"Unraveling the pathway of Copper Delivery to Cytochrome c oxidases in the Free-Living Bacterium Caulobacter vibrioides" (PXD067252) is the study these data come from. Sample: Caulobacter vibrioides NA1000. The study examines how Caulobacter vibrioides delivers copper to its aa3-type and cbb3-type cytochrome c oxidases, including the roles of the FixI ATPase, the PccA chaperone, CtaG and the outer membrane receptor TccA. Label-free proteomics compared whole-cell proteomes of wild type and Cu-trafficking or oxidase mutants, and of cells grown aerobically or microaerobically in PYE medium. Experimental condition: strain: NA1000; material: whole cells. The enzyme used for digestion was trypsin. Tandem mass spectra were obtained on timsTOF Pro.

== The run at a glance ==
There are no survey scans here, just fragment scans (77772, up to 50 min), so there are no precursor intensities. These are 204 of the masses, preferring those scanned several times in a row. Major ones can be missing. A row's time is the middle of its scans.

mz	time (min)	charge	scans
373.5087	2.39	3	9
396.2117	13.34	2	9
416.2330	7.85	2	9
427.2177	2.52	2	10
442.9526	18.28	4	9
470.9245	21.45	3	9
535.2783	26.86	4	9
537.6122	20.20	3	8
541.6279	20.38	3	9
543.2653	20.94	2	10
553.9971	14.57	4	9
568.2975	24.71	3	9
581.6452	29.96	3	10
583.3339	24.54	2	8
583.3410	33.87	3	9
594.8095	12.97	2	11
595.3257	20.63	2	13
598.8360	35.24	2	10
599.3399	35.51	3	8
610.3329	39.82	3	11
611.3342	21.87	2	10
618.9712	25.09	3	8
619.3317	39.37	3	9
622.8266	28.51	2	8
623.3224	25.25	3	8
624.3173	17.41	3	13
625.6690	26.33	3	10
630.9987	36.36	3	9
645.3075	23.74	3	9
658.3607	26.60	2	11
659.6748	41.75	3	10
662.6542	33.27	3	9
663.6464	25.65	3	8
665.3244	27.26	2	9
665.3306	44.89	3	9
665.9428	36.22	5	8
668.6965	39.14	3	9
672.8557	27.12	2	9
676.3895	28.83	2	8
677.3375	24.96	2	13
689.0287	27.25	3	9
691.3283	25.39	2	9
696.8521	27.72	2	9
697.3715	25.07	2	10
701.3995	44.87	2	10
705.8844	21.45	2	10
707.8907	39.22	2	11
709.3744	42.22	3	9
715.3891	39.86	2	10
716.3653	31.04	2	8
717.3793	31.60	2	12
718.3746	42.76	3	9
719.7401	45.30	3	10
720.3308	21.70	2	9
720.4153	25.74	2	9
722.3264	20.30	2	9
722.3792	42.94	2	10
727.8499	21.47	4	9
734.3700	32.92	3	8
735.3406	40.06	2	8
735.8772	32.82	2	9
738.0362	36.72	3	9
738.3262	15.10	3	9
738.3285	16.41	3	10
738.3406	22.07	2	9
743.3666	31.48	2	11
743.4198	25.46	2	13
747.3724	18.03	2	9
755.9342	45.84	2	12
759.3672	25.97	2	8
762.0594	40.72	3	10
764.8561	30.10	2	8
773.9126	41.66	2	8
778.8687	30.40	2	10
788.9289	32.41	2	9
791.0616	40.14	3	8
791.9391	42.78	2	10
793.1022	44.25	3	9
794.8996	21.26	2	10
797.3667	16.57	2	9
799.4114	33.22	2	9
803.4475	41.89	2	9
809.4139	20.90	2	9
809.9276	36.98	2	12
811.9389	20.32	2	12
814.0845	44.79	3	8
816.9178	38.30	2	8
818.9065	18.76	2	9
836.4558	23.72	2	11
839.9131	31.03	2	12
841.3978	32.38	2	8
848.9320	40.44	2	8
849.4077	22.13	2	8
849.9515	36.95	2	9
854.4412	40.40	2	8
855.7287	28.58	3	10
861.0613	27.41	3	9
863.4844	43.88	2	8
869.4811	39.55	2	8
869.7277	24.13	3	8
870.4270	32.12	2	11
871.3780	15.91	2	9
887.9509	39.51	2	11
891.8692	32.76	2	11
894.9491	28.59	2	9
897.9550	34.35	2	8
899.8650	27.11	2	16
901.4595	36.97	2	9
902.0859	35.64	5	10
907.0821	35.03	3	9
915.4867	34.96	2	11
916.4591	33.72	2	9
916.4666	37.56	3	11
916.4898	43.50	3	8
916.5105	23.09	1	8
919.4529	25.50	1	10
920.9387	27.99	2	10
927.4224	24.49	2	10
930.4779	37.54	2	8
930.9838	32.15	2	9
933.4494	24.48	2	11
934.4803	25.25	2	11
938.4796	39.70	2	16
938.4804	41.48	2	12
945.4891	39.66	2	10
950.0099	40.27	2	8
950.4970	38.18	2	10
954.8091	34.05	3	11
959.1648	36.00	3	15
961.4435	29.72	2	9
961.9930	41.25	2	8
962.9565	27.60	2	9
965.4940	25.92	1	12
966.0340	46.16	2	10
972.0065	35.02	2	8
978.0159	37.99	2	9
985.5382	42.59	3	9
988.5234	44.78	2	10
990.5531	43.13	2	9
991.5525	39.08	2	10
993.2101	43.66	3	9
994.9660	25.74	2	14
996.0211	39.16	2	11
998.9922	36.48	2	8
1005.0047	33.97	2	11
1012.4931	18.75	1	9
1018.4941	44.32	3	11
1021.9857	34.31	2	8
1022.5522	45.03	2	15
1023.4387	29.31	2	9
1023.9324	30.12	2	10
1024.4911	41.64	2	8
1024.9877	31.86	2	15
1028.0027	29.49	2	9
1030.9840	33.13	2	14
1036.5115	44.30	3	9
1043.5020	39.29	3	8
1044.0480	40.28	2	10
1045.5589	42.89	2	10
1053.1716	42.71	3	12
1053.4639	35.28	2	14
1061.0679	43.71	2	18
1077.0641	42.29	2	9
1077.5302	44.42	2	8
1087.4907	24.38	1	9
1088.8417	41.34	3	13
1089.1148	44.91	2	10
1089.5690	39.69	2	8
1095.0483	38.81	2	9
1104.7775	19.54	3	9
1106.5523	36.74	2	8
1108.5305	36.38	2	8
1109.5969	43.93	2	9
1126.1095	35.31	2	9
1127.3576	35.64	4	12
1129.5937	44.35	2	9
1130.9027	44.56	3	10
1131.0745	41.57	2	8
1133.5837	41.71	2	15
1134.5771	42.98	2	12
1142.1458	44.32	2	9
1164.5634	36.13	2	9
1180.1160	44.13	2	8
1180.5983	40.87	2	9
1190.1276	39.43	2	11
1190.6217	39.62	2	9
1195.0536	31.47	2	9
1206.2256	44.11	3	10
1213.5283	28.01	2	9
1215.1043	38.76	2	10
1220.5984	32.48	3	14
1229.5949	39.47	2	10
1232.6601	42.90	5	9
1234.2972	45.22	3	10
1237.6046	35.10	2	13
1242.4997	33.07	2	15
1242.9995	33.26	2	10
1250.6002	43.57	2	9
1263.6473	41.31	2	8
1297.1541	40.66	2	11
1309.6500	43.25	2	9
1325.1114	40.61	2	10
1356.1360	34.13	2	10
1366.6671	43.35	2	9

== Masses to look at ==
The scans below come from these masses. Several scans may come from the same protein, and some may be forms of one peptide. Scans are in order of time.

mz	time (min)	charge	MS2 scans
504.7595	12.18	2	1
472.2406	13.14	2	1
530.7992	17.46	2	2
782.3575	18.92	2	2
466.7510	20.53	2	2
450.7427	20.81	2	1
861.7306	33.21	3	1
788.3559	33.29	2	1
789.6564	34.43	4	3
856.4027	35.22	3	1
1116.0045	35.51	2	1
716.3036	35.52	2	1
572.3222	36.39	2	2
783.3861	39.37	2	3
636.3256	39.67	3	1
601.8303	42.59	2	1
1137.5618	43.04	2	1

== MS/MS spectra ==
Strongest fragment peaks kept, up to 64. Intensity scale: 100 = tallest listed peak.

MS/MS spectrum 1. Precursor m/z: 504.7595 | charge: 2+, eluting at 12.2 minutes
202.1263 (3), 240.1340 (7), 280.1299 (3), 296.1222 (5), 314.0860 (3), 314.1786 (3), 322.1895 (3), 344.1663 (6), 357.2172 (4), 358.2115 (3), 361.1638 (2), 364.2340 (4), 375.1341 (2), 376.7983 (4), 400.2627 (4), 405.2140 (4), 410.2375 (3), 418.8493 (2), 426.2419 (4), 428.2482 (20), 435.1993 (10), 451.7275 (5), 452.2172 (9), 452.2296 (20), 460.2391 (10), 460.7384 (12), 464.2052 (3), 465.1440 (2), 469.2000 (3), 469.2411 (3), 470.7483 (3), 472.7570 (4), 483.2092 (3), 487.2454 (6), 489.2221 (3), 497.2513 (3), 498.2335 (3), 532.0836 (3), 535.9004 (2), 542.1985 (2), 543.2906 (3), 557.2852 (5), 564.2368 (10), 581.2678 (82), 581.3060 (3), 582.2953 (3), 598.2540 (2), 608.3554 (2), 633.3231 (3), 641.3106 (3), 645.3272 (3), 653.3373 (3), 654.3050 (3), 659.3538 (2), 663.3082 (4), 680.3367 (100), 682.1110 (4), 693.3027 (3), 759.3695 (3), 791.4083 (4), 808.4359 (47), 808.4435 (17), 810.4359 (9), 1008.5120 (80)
Proposed peptide: AEKVEGGYR (prob. 0.99)
Fragment ions:
ion	m/z
y6+	680.3367
y5+	581.2678
parent+	1008.5120
y7+	808.4359
b4+	428.2482
y4+	452.2296
y8-H2O++	460.2391
y4-NH3+	435.1993
y5-NH3+	564.2368
b5+	557.2852
y6-NH3+	663.3082
y7-NH3+	791.4083
b4-H2O+	410.2375
b7-H2O+	653.3373
y8++	469.2411
b7-NH3+	654.3050

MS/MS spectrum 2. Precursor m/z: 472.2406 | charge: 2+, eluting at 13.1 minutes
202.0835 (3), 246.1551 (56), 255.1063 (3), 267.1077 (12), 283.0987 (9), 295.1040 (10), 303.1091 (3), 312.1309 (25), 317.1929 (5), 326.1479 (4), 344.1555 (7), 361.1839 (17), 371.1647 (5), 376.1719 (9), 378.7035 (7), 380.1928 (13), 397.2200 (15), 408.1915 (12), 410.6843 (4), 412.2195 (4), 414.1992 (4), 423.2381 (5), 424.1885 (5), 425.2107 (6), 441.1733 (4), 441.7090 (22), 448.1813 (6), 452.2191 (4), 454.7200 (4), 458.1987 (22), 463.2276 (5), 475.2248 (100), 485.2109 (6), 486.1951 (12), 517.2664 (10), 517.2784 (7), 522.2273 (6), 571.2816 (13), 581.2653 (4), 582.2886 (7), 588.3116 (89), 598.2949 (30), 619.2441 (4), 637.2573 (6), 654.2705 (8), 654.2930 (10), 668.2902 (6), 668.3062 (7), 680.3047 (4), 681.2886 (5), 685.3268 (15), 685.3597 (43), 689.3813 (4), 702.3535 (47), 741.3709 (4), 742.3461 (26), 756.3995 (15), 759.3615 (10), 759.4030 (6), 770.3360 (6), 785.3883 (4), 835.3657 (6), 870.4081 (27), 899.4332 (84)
Proposed peptide: not identified

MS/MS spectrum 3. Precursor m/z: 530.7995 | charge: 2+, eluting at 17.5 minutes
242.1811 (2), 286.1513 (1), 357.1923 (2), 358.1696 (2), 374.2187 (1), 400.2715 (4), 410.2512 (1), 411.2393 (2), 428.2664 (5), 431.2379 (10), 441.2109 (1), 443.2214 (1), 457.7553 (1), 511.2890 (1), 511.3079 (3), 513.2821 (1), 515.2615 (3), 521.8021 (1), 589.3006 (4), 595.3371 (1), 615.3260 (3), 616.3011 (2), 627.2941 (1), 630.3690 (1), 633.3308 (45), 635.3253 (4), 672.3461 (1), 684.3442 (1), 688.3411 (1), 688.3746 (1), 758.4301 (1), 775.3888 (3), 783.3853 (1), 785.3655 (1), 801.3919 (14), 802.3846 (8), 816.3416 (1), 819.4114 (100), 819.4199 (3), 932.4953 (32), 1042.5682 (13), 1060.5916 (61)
Proposed peptide: KIWTTGAQR (prob. 0.99)
Fragment ions:
ion	m/z
y7+	819.4114
parent+	1060.5916
y6+	633.3308
y8+	932.4953
y7-H2O+	801.3919
y4+	431.2379
y7-NH3+	802.3846
b3+	428.2664
a3+	400.2715
y5-NH3+	515.2615
b4-H2O+	511.3079
y6-H2O+	615.3260
b3-NH3+	411.2393
y3-NH3+	357.1923
y6-NH3+	616.3011
y3+	374.2187
parent-H2O++	521.8021
y2-NH3+	286.1513
b3-H2O+	410.2512
b7+	758.4301
b5+	630.3690

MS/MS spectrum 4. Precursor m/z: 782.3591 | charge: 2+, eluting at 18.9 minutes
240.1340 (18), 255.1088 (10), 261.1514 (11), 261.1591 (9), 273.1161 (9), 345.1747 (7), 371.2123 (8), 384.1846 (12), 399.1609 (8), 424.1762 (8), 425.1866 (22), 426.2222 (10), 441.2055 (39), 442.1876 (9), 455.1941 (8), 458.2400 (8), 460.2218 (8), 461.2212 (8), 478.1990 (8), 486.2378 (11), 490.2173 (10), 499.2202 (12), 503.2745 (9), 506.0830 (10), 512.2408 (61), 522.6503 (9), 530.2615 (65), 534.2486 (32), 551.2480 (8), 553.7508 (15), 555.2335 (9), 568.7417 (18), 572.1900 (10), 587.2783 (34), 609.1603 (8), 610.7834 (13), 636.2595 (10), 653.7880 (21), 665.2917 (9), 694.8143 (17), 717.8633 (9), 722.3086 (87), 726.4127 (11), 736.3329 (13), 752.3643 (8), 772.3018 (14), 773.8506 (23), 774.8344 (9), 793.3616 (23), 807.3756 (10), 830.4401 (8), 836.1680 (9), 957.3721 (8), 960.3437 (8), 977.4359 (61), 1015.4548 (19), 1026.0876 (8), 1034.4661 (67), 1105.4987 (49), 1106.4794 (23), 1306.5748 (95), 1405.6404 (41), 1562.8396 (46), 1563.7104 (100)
Proposed peptide: ASVSNAGPSAGMSADGGK (prob. 0.99)
Fragment ions:
ion	m/z
parent+	1563.7104
y15+	1306.5748
y8+	722.3086
y12+	1034.4661
b6+	530.2615
y11+	977.4359
b6-H2O+	512.2408
y13+	1105.4987
y16+	1405.6404
b5-H2O+	441.2055
b7+	587.2783
y6+	534.2486
y9+	793.3616
parent-NH3++	773.8506
y15++	653.7880
b3-H2O+	240.1340
y16-NH3++	694.8143
b5-NH3+	442.1876
y3+	261.1591
y7+	665.2917
b4+	345.1747

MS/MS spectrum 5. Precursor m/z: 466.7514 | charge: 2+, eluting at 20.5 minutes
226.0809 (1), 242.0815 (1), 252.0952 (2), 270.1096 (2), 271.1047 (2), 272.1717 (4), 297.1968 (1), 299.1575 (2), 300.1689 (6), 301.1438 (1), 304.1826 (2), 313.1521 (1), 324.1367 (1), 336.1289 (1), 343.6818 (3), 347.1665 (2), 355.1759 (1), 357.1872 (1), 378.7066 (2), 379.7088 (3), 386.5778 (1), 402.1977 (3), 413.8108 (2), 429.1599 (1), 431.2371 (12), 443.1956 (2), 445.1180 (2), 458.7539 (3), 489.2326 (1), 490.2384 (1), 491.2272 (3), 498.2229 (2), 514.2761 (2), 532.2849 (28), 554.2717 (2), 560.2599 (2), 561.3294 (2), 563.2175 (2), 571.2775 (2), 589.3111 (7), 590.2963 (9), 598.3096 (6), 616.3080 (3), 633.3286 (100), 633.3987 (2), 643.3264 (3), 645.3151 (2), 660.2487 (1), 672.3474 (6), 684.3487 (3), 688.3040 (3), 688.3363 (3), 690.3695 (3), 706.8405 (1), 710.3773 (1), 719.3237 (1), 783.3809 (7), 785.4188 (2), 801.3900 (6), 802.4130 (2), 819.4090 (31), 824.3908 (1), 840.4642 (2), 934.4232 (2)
Relative to scan 3, the neutral mass is about 128.10 Da lighter. The peaks in common include scan 3's y4+, y6+ and y7+. Moved by the same mass: scan 3's b3+ to 300.1689 (b2+ here).
Proposed peptide: IWTTGAQR (prob. 0.99)
Fragment ions:
ion	m/z
y6+	633.3286
y7+	819.4090
y5+	532.2849
y4+	431.2371
b2+	300.1689
y7-H2O+	801.3900
a2+	272.1717
y6-NH3+	616.3080
y5-H2O+	514.2761
y3-NH3+	357.1872

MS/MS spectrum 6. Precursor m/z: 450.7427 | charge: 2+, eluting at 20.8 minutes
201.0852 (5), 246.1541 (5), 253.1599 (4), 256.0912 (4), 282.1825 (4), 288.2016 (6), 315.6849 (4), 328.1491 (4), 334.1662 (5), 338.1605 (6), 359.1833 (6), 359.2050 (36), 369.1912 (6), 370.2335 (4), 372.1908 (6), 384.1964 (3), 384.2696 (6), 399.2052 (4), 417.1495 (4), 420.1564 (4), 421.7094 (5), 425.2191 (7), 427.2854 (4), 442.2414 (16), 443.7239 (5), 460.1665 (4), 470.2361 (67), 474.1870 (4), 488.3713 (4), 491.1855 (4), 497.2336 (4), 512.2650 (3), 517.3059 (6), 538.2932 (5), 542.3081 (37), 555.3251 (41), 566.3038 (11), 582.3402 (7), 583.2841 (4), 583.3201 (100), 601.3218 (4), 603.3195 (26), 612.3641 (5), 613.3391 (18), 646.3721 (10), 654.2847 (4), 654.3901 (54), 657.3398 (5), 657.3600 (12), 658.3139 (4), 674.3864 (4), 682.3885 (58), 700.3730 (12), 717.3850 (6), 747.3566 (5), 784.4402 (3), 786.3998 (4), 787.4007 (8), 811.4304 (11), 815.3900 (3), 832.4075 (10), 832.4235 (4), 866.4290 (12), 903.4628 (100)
Proposed peptide: RPSEIVEA (prob. 0.90)
Fragment ions:
ion	m/z
b5+	583.3201
b4+	470.2361
b6+	682.3885
a6+	654.3901
a5+	555.3251
a4+	442.2414
b5-NH3+	566.3038
b7+	811.4304
y2-H2O+	201.0852

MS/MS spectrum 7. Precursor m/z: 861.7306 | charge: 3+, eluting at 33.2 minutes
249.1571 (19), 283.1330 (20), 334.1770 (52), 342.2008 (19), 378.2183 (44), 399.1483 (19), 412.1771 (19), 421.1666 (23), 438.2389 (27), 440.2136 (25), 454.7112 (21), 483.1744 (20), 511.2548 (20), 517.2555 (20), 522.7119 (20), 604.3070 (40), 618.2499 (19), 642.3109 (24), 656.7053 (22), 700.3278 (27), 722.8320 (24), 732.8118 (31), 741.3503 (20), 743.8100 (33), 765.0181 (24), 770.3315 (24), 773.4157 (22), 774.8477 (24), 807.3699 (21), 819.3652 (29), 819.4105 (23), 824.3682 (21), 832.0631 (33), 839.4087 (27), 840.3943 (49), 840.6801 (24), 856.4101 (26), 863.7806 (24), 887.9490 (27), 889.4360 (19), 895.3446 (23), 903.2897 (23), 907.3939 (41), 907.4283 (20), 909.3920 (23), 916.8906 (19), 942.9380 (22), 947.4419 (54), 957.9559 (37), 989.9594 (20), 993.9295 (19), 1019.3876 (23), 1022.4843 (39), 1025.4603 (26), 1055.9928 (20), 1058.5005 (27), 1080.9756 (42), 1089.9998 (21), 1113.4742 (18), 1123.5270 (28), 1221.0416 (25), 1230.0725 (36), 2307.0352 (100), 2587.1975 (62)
Proposed peptide: YLGAEAGFHAC[+57.0215]EASVLAHGGM[+15.9949]GYAK (prob. 0.90)
Fragment ions:
ion	m/z
y23+	2307.0352
b3+	334.1770
parent-CH4SO+++	840.3943
y21-H2O++	1080.9756
y9+	907.3939
y19-CH4SO++	957.9559
b14++	732.8118
y16++	819.3652
y4+	438.2389
y20++	1025.4603
y15-H2O++	774.8477
b18++	942.9380
y21++	1089.9998
y19++	989.9594
HGGM[+15.9949] internal	399.1483
a2+	249.1571

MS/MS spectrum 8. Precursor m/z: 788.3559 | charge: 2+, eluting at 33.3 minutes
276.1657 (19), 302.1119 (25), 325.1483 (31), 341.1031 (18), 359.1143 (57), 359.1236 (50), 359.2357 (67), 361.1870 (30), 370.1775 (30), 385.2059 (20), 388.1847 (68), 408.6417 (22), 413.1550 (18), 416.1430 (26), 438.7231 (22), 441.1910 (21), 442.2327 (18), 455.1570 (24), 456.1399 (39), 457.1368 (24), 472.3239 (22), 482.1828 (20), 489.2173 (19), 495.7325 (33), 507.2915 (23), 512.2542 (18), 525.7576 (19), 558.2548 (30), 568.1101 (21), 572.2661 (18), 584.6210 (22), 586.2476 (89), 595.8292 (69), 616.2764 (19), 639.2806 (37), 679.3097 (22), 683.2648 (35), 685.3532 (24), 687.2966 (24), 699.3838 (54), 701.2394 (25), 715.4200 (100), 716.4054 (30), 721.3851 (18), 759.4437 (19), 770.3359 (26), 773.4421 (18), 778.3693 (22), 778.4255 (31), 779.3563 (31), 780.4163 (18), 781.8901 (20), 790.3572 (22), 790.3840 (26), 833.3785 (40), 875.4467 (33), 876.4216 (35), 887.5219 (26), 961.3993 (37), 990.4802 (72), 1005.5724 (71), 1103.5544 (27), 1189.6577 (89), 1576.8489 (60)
Proposed peptide: DNEGGLDC[+57.0215]GDALIAR (prob. 0.99)
Fragment ions:
ion	m/z
y7+	715.4200
b6+	586.2476
y9+	990.4802
y3+	359.2357
b3+	359.1236
b5-NH3+	456.1399
b7-H2O+	683.2648
y9++	495.7325
y8+	875.4467
parent-H2O++	779.3563
a6+	558.2548
y10+	1103.5544
b4+	416.1430
b5-H2O+	455.1570
y4+	472.3239
b3-H2O+	341.1031
y11-NH3++	572.2661

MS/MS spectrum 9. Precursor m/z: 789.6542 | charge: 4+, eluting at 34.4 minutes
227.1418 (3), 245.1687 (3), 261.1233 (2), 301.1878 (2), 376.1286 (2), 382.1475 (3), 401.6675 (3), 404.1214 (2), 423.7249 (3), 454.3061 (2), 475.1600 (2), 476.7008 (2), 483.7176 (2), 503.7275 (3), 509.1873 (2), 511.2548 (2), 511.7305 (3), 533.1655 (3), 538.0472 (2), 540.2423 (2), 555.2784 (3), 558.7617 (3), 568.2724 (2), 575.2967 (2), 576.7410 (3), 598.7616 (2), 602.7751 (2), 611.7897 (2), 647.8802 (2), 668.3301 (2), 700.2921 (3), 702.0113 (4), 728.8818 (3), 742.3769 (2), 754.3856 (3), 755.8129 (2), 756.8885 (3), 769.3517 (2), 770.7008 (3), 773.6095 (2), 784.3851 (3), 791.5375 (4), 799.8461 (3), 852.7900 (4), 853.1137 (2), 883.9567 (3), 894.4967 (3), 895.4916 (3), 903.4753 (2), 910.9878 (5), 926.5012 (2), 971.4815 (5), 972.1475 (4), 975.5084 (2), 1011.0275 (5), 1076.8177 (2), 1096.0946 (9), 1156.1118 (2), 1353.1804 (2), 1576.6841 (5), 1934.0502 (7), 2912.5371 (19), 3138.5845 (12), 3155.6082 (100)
Proposed peptide: DQC[+57.0215]AKPHQGLSLFYTDRENIEAKPIPK (prob. 0.90)
Fragment ions:
ion	m/z
parent+	3155.6082
y25+	2912.5371
y19++	1096.0946
y16+	1934.0502
b25+++	971.4815
y15++	910.9878
y17++	1011.0275
y2-NH3+	227.1418
b9++	511.7305
y25++++	728.8818
y23+++	894.4967
y4+	454.3061
b10++	568.2724
b3+	404.1214
b4+	475.1600
b11-H2O++	602.7751
y11++	647.8802
b12++	668.3301
a3+	376.1286
b11++	611.7897
SLFY internal	511.2548

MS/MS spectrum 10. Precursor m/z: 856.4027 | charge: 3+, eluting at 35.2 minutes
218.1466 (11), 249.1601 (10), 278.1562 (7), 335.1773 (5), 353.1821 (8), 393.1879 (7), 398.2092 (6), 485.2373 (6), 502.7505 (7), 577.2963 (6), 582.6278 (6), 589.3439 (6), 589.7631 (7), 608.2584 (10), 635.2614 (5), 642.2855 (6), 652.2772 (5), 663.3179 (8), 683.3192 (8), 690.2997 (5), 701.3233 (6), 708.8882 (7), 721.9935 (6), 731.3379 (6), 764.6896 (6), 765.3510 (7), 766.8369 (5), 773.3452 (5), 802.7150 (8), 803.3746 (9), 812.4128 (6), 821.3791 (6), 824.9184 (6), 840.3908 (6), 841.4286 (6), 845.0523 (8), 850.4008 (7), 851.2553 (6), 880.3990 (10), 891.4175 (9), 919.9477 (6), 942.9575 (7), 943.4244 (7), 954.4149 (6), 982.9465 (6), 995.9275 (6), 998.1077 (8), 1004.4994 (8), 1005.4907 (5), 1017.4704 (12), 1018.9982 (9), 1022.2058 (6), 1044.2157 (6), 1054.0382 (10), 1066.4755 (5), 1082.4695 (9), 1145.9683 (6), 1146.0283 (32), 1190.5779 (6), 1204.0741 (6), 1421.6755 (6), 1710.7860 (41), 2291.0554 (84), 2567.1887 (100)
Proposed peptide: YLGAEAGFHAC[+57.0215]EASVLAHGGMGYAK (prob. 0.90)
Fragment ions:
ion	m/z
parent+	2567.1887
y23+	2291.0554
y23++	1146.0283
b10+	1017.4704
y2+	218.1466
a2+	249.1601
y9+	891.4175
y10+	1004.4994
y7+	683.3192
y10++	502.7505
parent-H2O+++	850.4008
y12+	1190.5779
b15-H2O++	773.3452

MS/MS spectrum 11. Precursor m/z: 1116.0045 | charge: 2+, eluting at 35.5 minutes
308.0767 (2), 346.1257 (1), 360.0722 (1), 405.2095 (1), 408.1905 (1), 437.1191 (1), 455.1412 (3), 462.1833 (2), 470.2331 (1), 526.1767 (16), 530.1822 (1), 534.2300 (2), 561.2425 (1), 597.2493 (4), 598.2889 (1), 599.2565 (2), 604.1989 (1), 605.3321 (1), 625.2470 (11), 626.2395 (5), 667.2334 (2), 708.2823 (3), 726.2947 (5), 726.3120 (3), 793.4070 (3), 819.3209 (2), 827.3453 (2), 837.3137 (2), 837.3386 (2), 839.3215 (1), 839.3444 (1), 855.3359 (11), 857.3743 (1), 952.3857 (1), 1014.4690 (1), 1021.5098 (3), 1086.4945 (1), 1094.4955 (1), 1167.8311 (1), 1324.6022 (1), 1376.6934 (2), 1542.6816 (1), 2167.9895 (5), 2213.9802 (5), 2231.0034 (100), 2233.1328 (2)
Proposed peptide: M[+15.9949]C[+57.0215]FAVTEPNSGLDTSSLETR (prob. 0.99)
Fragment ions:
ion	m/z
parent+	2231.0034
b4+	526.1767
b7+	855.3359
b5+	625.2470
b6+	726.2947
a5+	597.2493
b3+	455.1412
y7+	793.4070
b6-H2O+	708.2823
y9+	1021.5098
a7+	827.3453
b7-H2O+	837.3386
b2+	308.0767
b4-CH4SO+	462.1833
y5+	605.3321
y3+	405.2095
b8+	952.3857

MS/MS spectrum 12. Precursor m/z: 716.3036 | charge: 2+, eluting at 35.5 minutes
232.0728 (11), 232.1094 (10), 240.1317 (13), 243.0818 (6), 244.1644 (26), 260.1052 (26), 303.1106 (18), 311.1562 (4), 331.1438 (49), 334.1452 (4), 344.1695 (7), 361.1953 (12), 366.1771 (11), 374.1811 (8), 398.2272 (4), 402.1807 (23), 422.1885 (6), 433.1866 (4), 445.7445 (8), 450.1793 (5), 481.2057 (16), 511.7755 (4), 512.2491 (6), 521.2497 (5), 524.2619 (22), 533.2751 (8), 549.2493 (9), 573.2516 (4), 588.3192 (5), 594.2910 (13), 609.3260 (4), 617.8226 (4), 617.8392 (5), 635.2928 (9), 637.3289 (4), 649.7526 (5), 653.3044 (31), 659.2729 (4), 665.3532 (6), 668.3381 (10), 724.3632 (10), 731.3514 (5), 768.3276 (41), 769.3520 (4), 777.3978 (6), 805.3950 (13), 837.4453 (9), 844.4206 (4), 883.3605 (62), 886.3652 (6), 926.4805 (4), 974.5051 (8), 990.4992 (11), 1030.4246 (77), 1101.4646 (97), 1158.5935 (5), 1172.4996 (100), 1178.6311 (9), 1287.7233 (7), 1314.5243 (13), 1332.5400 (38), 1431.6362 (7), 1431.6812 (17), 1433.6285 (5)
Proposed peptide: VC[+57.0215]AAFDDEYWR (prob. 0.99)
Fragment ions:
ion	m/z
y9+	1172.4996
y8+	1101.4646
y7+	1030.4246
y6+	883.3605
b3+	331.1438
y5+	768.3276
y10+	1332.5400
y4+	653.3044
b2+	260.1052
b4+	402.1807
y3+	524.2619
C[+57.0215]AA internal	303.1106
y10-H2O+	1314.5243
y2+	361.1953
C[+57.0215]A internal	232.0728
a2+	232.1094
b5+	549.2493
y4-H2O+	635.2928
y2-NH3+	344.1695
C[+57.0215]AAF internal	450.1793

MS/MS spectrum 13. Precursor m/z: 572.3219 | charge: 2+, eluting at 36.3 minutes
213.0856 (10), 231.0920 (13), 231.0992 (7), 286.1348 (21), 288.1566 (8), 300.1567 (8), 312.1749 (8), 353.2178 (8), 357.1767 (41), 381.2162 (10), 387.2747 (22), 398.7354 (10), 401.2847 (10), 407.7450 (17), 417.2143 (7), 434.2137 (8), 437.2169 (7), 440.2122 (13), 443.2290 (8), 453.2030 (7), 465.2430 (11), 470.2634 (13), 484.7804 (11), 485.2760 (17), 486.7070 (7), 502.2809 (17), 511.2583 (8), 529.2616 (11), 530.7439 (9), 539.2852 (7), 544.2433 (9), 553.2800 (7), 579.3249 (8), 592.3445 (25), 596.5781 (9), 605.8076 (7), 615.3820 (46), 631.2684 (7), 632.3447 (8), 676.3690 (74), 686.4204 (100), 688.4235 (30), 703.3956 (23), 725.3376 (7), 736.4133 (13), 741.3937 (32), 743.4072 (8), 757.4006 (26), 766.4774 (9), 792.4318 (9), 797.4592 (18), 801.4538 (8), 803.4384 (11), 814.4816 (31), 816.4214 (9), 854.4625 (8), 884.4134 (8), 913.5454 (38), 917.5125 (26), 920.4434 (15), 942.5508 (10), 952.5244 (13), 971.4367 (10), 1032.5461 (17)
Proposed peptide: ETVQALDVLR (prob. 0.99)
Fragment ions:
ion	m/z
y6+	686.4204
y5+	615.3820
y8+	913.5454
y7+	814.4816
y3+	387.2747
y7-NH3+	797.4592
y4-NH3+	485.2760
y7++	407.7450
b4-H2O+	440.2122
b5+	529.2616
b2-H2O+	213.0856
y7-H2O++	398.7354
ALD internal	300.1567
b5-H2O+	511.2583
b2+	231.0992

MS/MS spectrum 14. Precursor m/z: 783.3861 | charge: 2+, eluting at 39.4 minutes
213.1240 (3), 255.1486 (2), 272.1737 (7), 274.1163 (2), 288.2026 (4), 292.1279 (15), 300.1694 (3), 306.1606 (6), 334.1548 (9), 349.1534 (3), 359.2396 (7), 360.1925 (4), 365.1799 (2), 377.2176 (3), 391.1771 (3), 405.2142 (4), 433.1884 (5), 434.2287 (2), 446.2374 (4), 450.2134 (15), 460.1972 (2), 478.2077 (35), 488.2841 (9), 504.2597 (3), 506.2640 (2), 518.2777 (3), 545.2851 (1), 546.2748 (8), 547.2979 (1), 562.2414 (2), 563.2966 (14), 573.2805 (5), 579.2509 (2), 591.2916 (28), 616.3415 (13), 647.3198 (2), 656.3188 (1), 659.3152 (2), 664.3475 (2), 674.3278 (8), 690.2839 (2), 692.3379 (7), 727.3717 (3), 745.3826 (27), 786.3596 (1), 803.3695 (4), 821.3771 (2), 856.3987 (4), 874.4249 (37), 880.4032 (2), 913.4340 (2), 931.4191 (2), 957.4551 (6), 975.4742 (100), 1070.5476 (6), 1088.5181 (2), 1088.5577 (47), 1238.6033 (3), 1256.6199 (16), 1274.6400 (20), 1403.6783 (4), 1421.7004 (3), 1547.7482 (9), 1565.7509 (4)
Proposed peptide: SGFWLTEEQEAIR (prob. 0.99)
Fragment ions:
ion	m/z
y8+	975.4742
y9+	1088.5577
y7+	874.4249
b4+	478.2077
b5+	591.2916
y6+	745.3826
y10+	1274.6400
y10-H2O+	1256.6199
a4+	450.2134
b3+	292.1279
a5+	563.2966
y5+	616.3415
y4+	488.2841
FW internal	334.1548
b6-H2O+	674.3278
y3+	359.2396
WL-CO internal	272.1737
b6+	692.3379
y8-H2O+	957.4551
y9-H2O+	1070.5476
FW-CO internal	306.1606
b5-H2O+	573.2805
b7-H2O+	803.3695
y2+	288.2026
y11-H2O+	1403.6783
parent+	1565.7509
y6-H2O+	727.3717
GFW internal	391.1771
WL internal	300.1694
GFWL internal	504.2597
y11+	1421.7004
b7+	821.3771
a6+	664.3475
b3-H2O+	274.1163
b4-H2O+	460.1972

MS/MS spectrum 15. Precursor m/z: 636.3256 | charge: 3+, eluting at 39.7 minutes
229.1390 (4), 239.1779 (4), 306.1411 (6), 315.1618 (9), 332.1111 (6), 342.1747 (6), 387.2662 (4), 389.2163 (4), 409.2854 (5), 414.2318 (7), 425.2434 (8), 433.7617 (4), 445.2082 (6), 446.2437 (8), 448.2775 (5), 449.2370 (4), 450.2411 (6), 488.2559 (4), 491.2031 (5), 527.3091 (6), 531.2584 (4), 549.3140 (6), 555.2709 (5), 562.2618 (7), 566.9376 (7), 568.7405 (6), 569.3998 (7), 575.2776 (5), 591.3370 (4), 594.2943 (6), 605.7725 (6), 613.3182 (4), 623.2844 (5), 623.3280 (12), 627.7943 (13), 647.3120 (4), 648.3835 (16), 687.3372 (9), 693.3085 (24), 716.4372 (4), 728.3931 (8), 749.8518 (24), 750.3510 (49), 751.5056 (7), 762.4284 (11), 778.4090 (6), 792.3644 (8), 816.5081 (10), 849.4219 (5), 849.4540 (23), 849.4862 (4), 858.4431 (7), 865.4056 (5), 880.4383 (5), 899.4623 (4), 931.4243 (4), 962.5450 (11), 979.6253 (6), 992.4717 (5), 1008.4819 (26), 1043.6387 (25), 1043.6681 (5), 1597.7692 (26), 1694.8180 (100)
Proposed peptide: VLPVLDFDGAAADEYRR (prob. 0.99)
Fragment ions:
ion	m/z
y15+	1694.8180
y9+	1008.4819
y14+	1597.7692
y13++	749.8518
y12++	693.3085
y4+	623.3280
PVLDFD internal	687.3372
PVLD internal	425.2434
y6-NH3+	792.3644
y10++	562.2618
b4+	409.2854
y7+	880.4383

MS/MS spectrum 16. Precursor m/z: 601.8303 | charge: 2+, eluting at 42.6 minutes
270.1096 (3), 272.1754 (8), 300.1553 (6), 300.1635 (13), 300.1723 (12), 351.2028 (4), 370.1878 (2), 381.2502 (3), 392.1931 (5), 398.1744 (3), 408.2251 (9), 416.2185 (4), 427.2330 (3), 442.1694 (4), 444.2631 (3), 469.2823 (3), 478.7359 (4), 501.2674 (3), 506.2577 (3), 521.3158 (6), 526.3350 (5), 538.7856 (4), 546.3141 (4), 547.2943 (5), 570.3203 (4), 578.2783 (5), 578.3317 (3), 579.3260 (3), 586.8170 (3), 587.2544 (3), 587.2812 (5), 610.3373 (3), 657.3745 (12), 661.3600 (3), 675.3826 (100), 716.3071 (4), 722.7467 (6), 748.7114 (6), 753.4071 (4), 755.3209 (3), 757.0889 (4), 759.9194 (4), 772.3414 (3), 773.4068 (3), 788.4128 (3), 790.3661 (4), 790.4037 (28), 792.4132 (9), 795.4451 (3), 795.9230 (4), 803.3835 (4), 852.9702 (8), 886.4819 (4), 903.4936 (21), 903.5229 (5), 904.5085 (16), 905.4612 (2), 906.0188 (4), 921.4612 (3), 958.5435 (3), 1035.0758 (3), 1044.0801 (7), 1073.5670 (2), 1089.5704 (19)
Proposed peptide: IWLDPGIGFGK (prob. 0.99)
Fragment ions:
ion	m/z
y7+	675.3826
y8+	790.4037
y9+	903.4936
y10+	1089.5704
b2+	300.1723
y4+	408.2251
a2+	272.1754
y5+	521.3158
y3+	351.2028
y9-NH3+	886.4819
DPG internal	270.1096
y6+	578.3317
b7+	795.4451

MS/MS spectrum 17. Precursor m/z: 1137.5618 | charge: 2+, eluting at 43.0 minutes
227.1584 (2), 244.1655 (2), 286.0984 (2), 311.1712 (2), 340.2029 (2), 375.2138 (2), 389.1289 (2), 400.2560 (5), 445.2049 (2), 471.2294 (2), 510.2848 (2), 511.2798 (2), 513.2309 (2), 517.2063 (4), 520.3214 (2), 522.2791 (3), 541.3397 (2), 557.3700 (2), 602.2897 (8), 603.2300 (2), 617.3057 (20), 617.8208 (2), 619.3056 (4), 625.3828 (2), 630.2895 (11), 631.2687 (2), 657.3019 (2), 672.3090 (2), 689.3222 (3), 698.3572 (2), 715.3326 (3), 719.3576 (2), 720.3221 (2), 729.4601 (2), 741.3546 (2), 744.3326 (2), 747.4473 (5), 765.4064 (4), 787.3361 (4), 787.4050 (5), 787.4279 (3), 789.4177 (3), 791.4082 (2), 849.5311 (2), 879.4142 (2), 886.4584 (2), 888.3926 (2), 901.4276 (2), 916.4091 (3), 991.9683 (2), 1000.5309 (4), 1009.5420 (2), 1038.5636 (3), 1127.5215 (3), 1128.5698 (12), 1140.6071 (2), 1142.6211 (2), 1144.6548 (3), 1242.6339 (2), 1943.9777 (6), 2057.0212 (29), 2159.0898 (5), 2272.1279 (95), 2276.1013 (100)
Proposed peptide: SGGEWISSIDLENVAVGC[+57.0215]PGVK (prob. 0.90)
Fragment ions:
ion	m/z
y6+	617.3057
parent-H2O++	1128.5698
b6+	630.2895
a6+	602.2897
y18+	1943.9777
y8+	787.4050
y4+	400.2560
b5+	517.2063
y10+	1000.5309
b11-H2O+	1127.5215
y12+	1242.6339

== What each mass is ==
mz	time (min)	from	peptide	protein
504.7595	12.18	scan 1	AEKVEGGYR	Acyl-CoA dehydrogenase (A0A0H3CC12)
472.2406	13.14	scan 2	unassigned	-
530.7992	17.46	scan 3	KIWTTGAQR	Acyl-CoA dehydrogenase (A0A0H3CC12)
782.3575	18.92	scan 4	ASVSNAGPSAGMSADGGK	Glucose/fructose transport protein (A0A0H3C6H3)
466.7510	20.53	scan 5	IWTTGAQR	Acyl-CoA dehydrogenase (A0A0H3CC12)
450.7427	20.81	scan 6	RPSEIVEA	Transporter, sodium/bile acid symporter family (A0A0H3C8P0)
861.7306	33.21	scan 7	YLGAEAGFHAC[+57.0215]EASVLAHGGM[+15.9949]GYAK	Acyl-CoA dehydrogenase (A0A0H3CC12)
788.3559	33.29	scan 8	DNEGGLDC[+57.0215]GDALIAR	Peptidase family S41 protein (A0A0H3C4D5)
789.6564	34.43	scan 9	DQC[+57.0215]AKPHQGLSLFYTDRENIEAKPIPK	Acyl-CoA dehydrogenase (A0A0H3CC12)
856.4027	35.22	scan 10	YLGAEAGFHAC[+57.0215]EASVLAHGGMGYAK	Acyl-CoA dehydrogenase (A0A0H3CC12)
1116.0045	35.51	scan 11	M[+15.9949]C[+57.0215]FAVTEPNSGLDTSSLETR	Acyl-CoA dehydrogenase (A0A0H3CC12)
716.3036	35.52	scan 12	VC[+57.0215]AAFDDEYWR	Acyl-CoA dehydrogenase (A0A0H3CC12)
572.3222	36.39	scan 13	ETVQALDVLR	Dihydropteroate synthase (A0A0H3CCU6)
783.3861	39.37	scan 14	SGFWLTEEQEAIR	Acyl-CoA dehydrogenase (A0A0H3CC12)
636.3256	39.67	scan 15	VLPVLDFDGAAADEYRR	vapC
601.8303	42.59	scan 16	IWLDPGIGFGK	Dihydropteroate synthase (A0A0H3CCU6)
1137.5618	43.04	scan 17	SGGEWISSIDLENVAVGC[+57.0215]PGVK	Long-chain-fatty-acid--CoA ligase (A0A0H3C3Z8)

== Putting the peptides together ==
- Scans 1, 3, 5, 7, 9, 10, 11, 12 and 14: 8 peptides of Acyl-CoA dehydrogenase (CCNA_02413, A0A0H3CC12). These scans cover residues 2-14, 20-30, 123-151, 156-164, 178-204 and 324-348 of its 387 residues.
- Scans 13 and 16: 2 peptides of Dihydropteroate synthase (CCNA_03332, A0A0H3CCU6). These scans cover residues 175-185 and 256-265 of its 274 residues.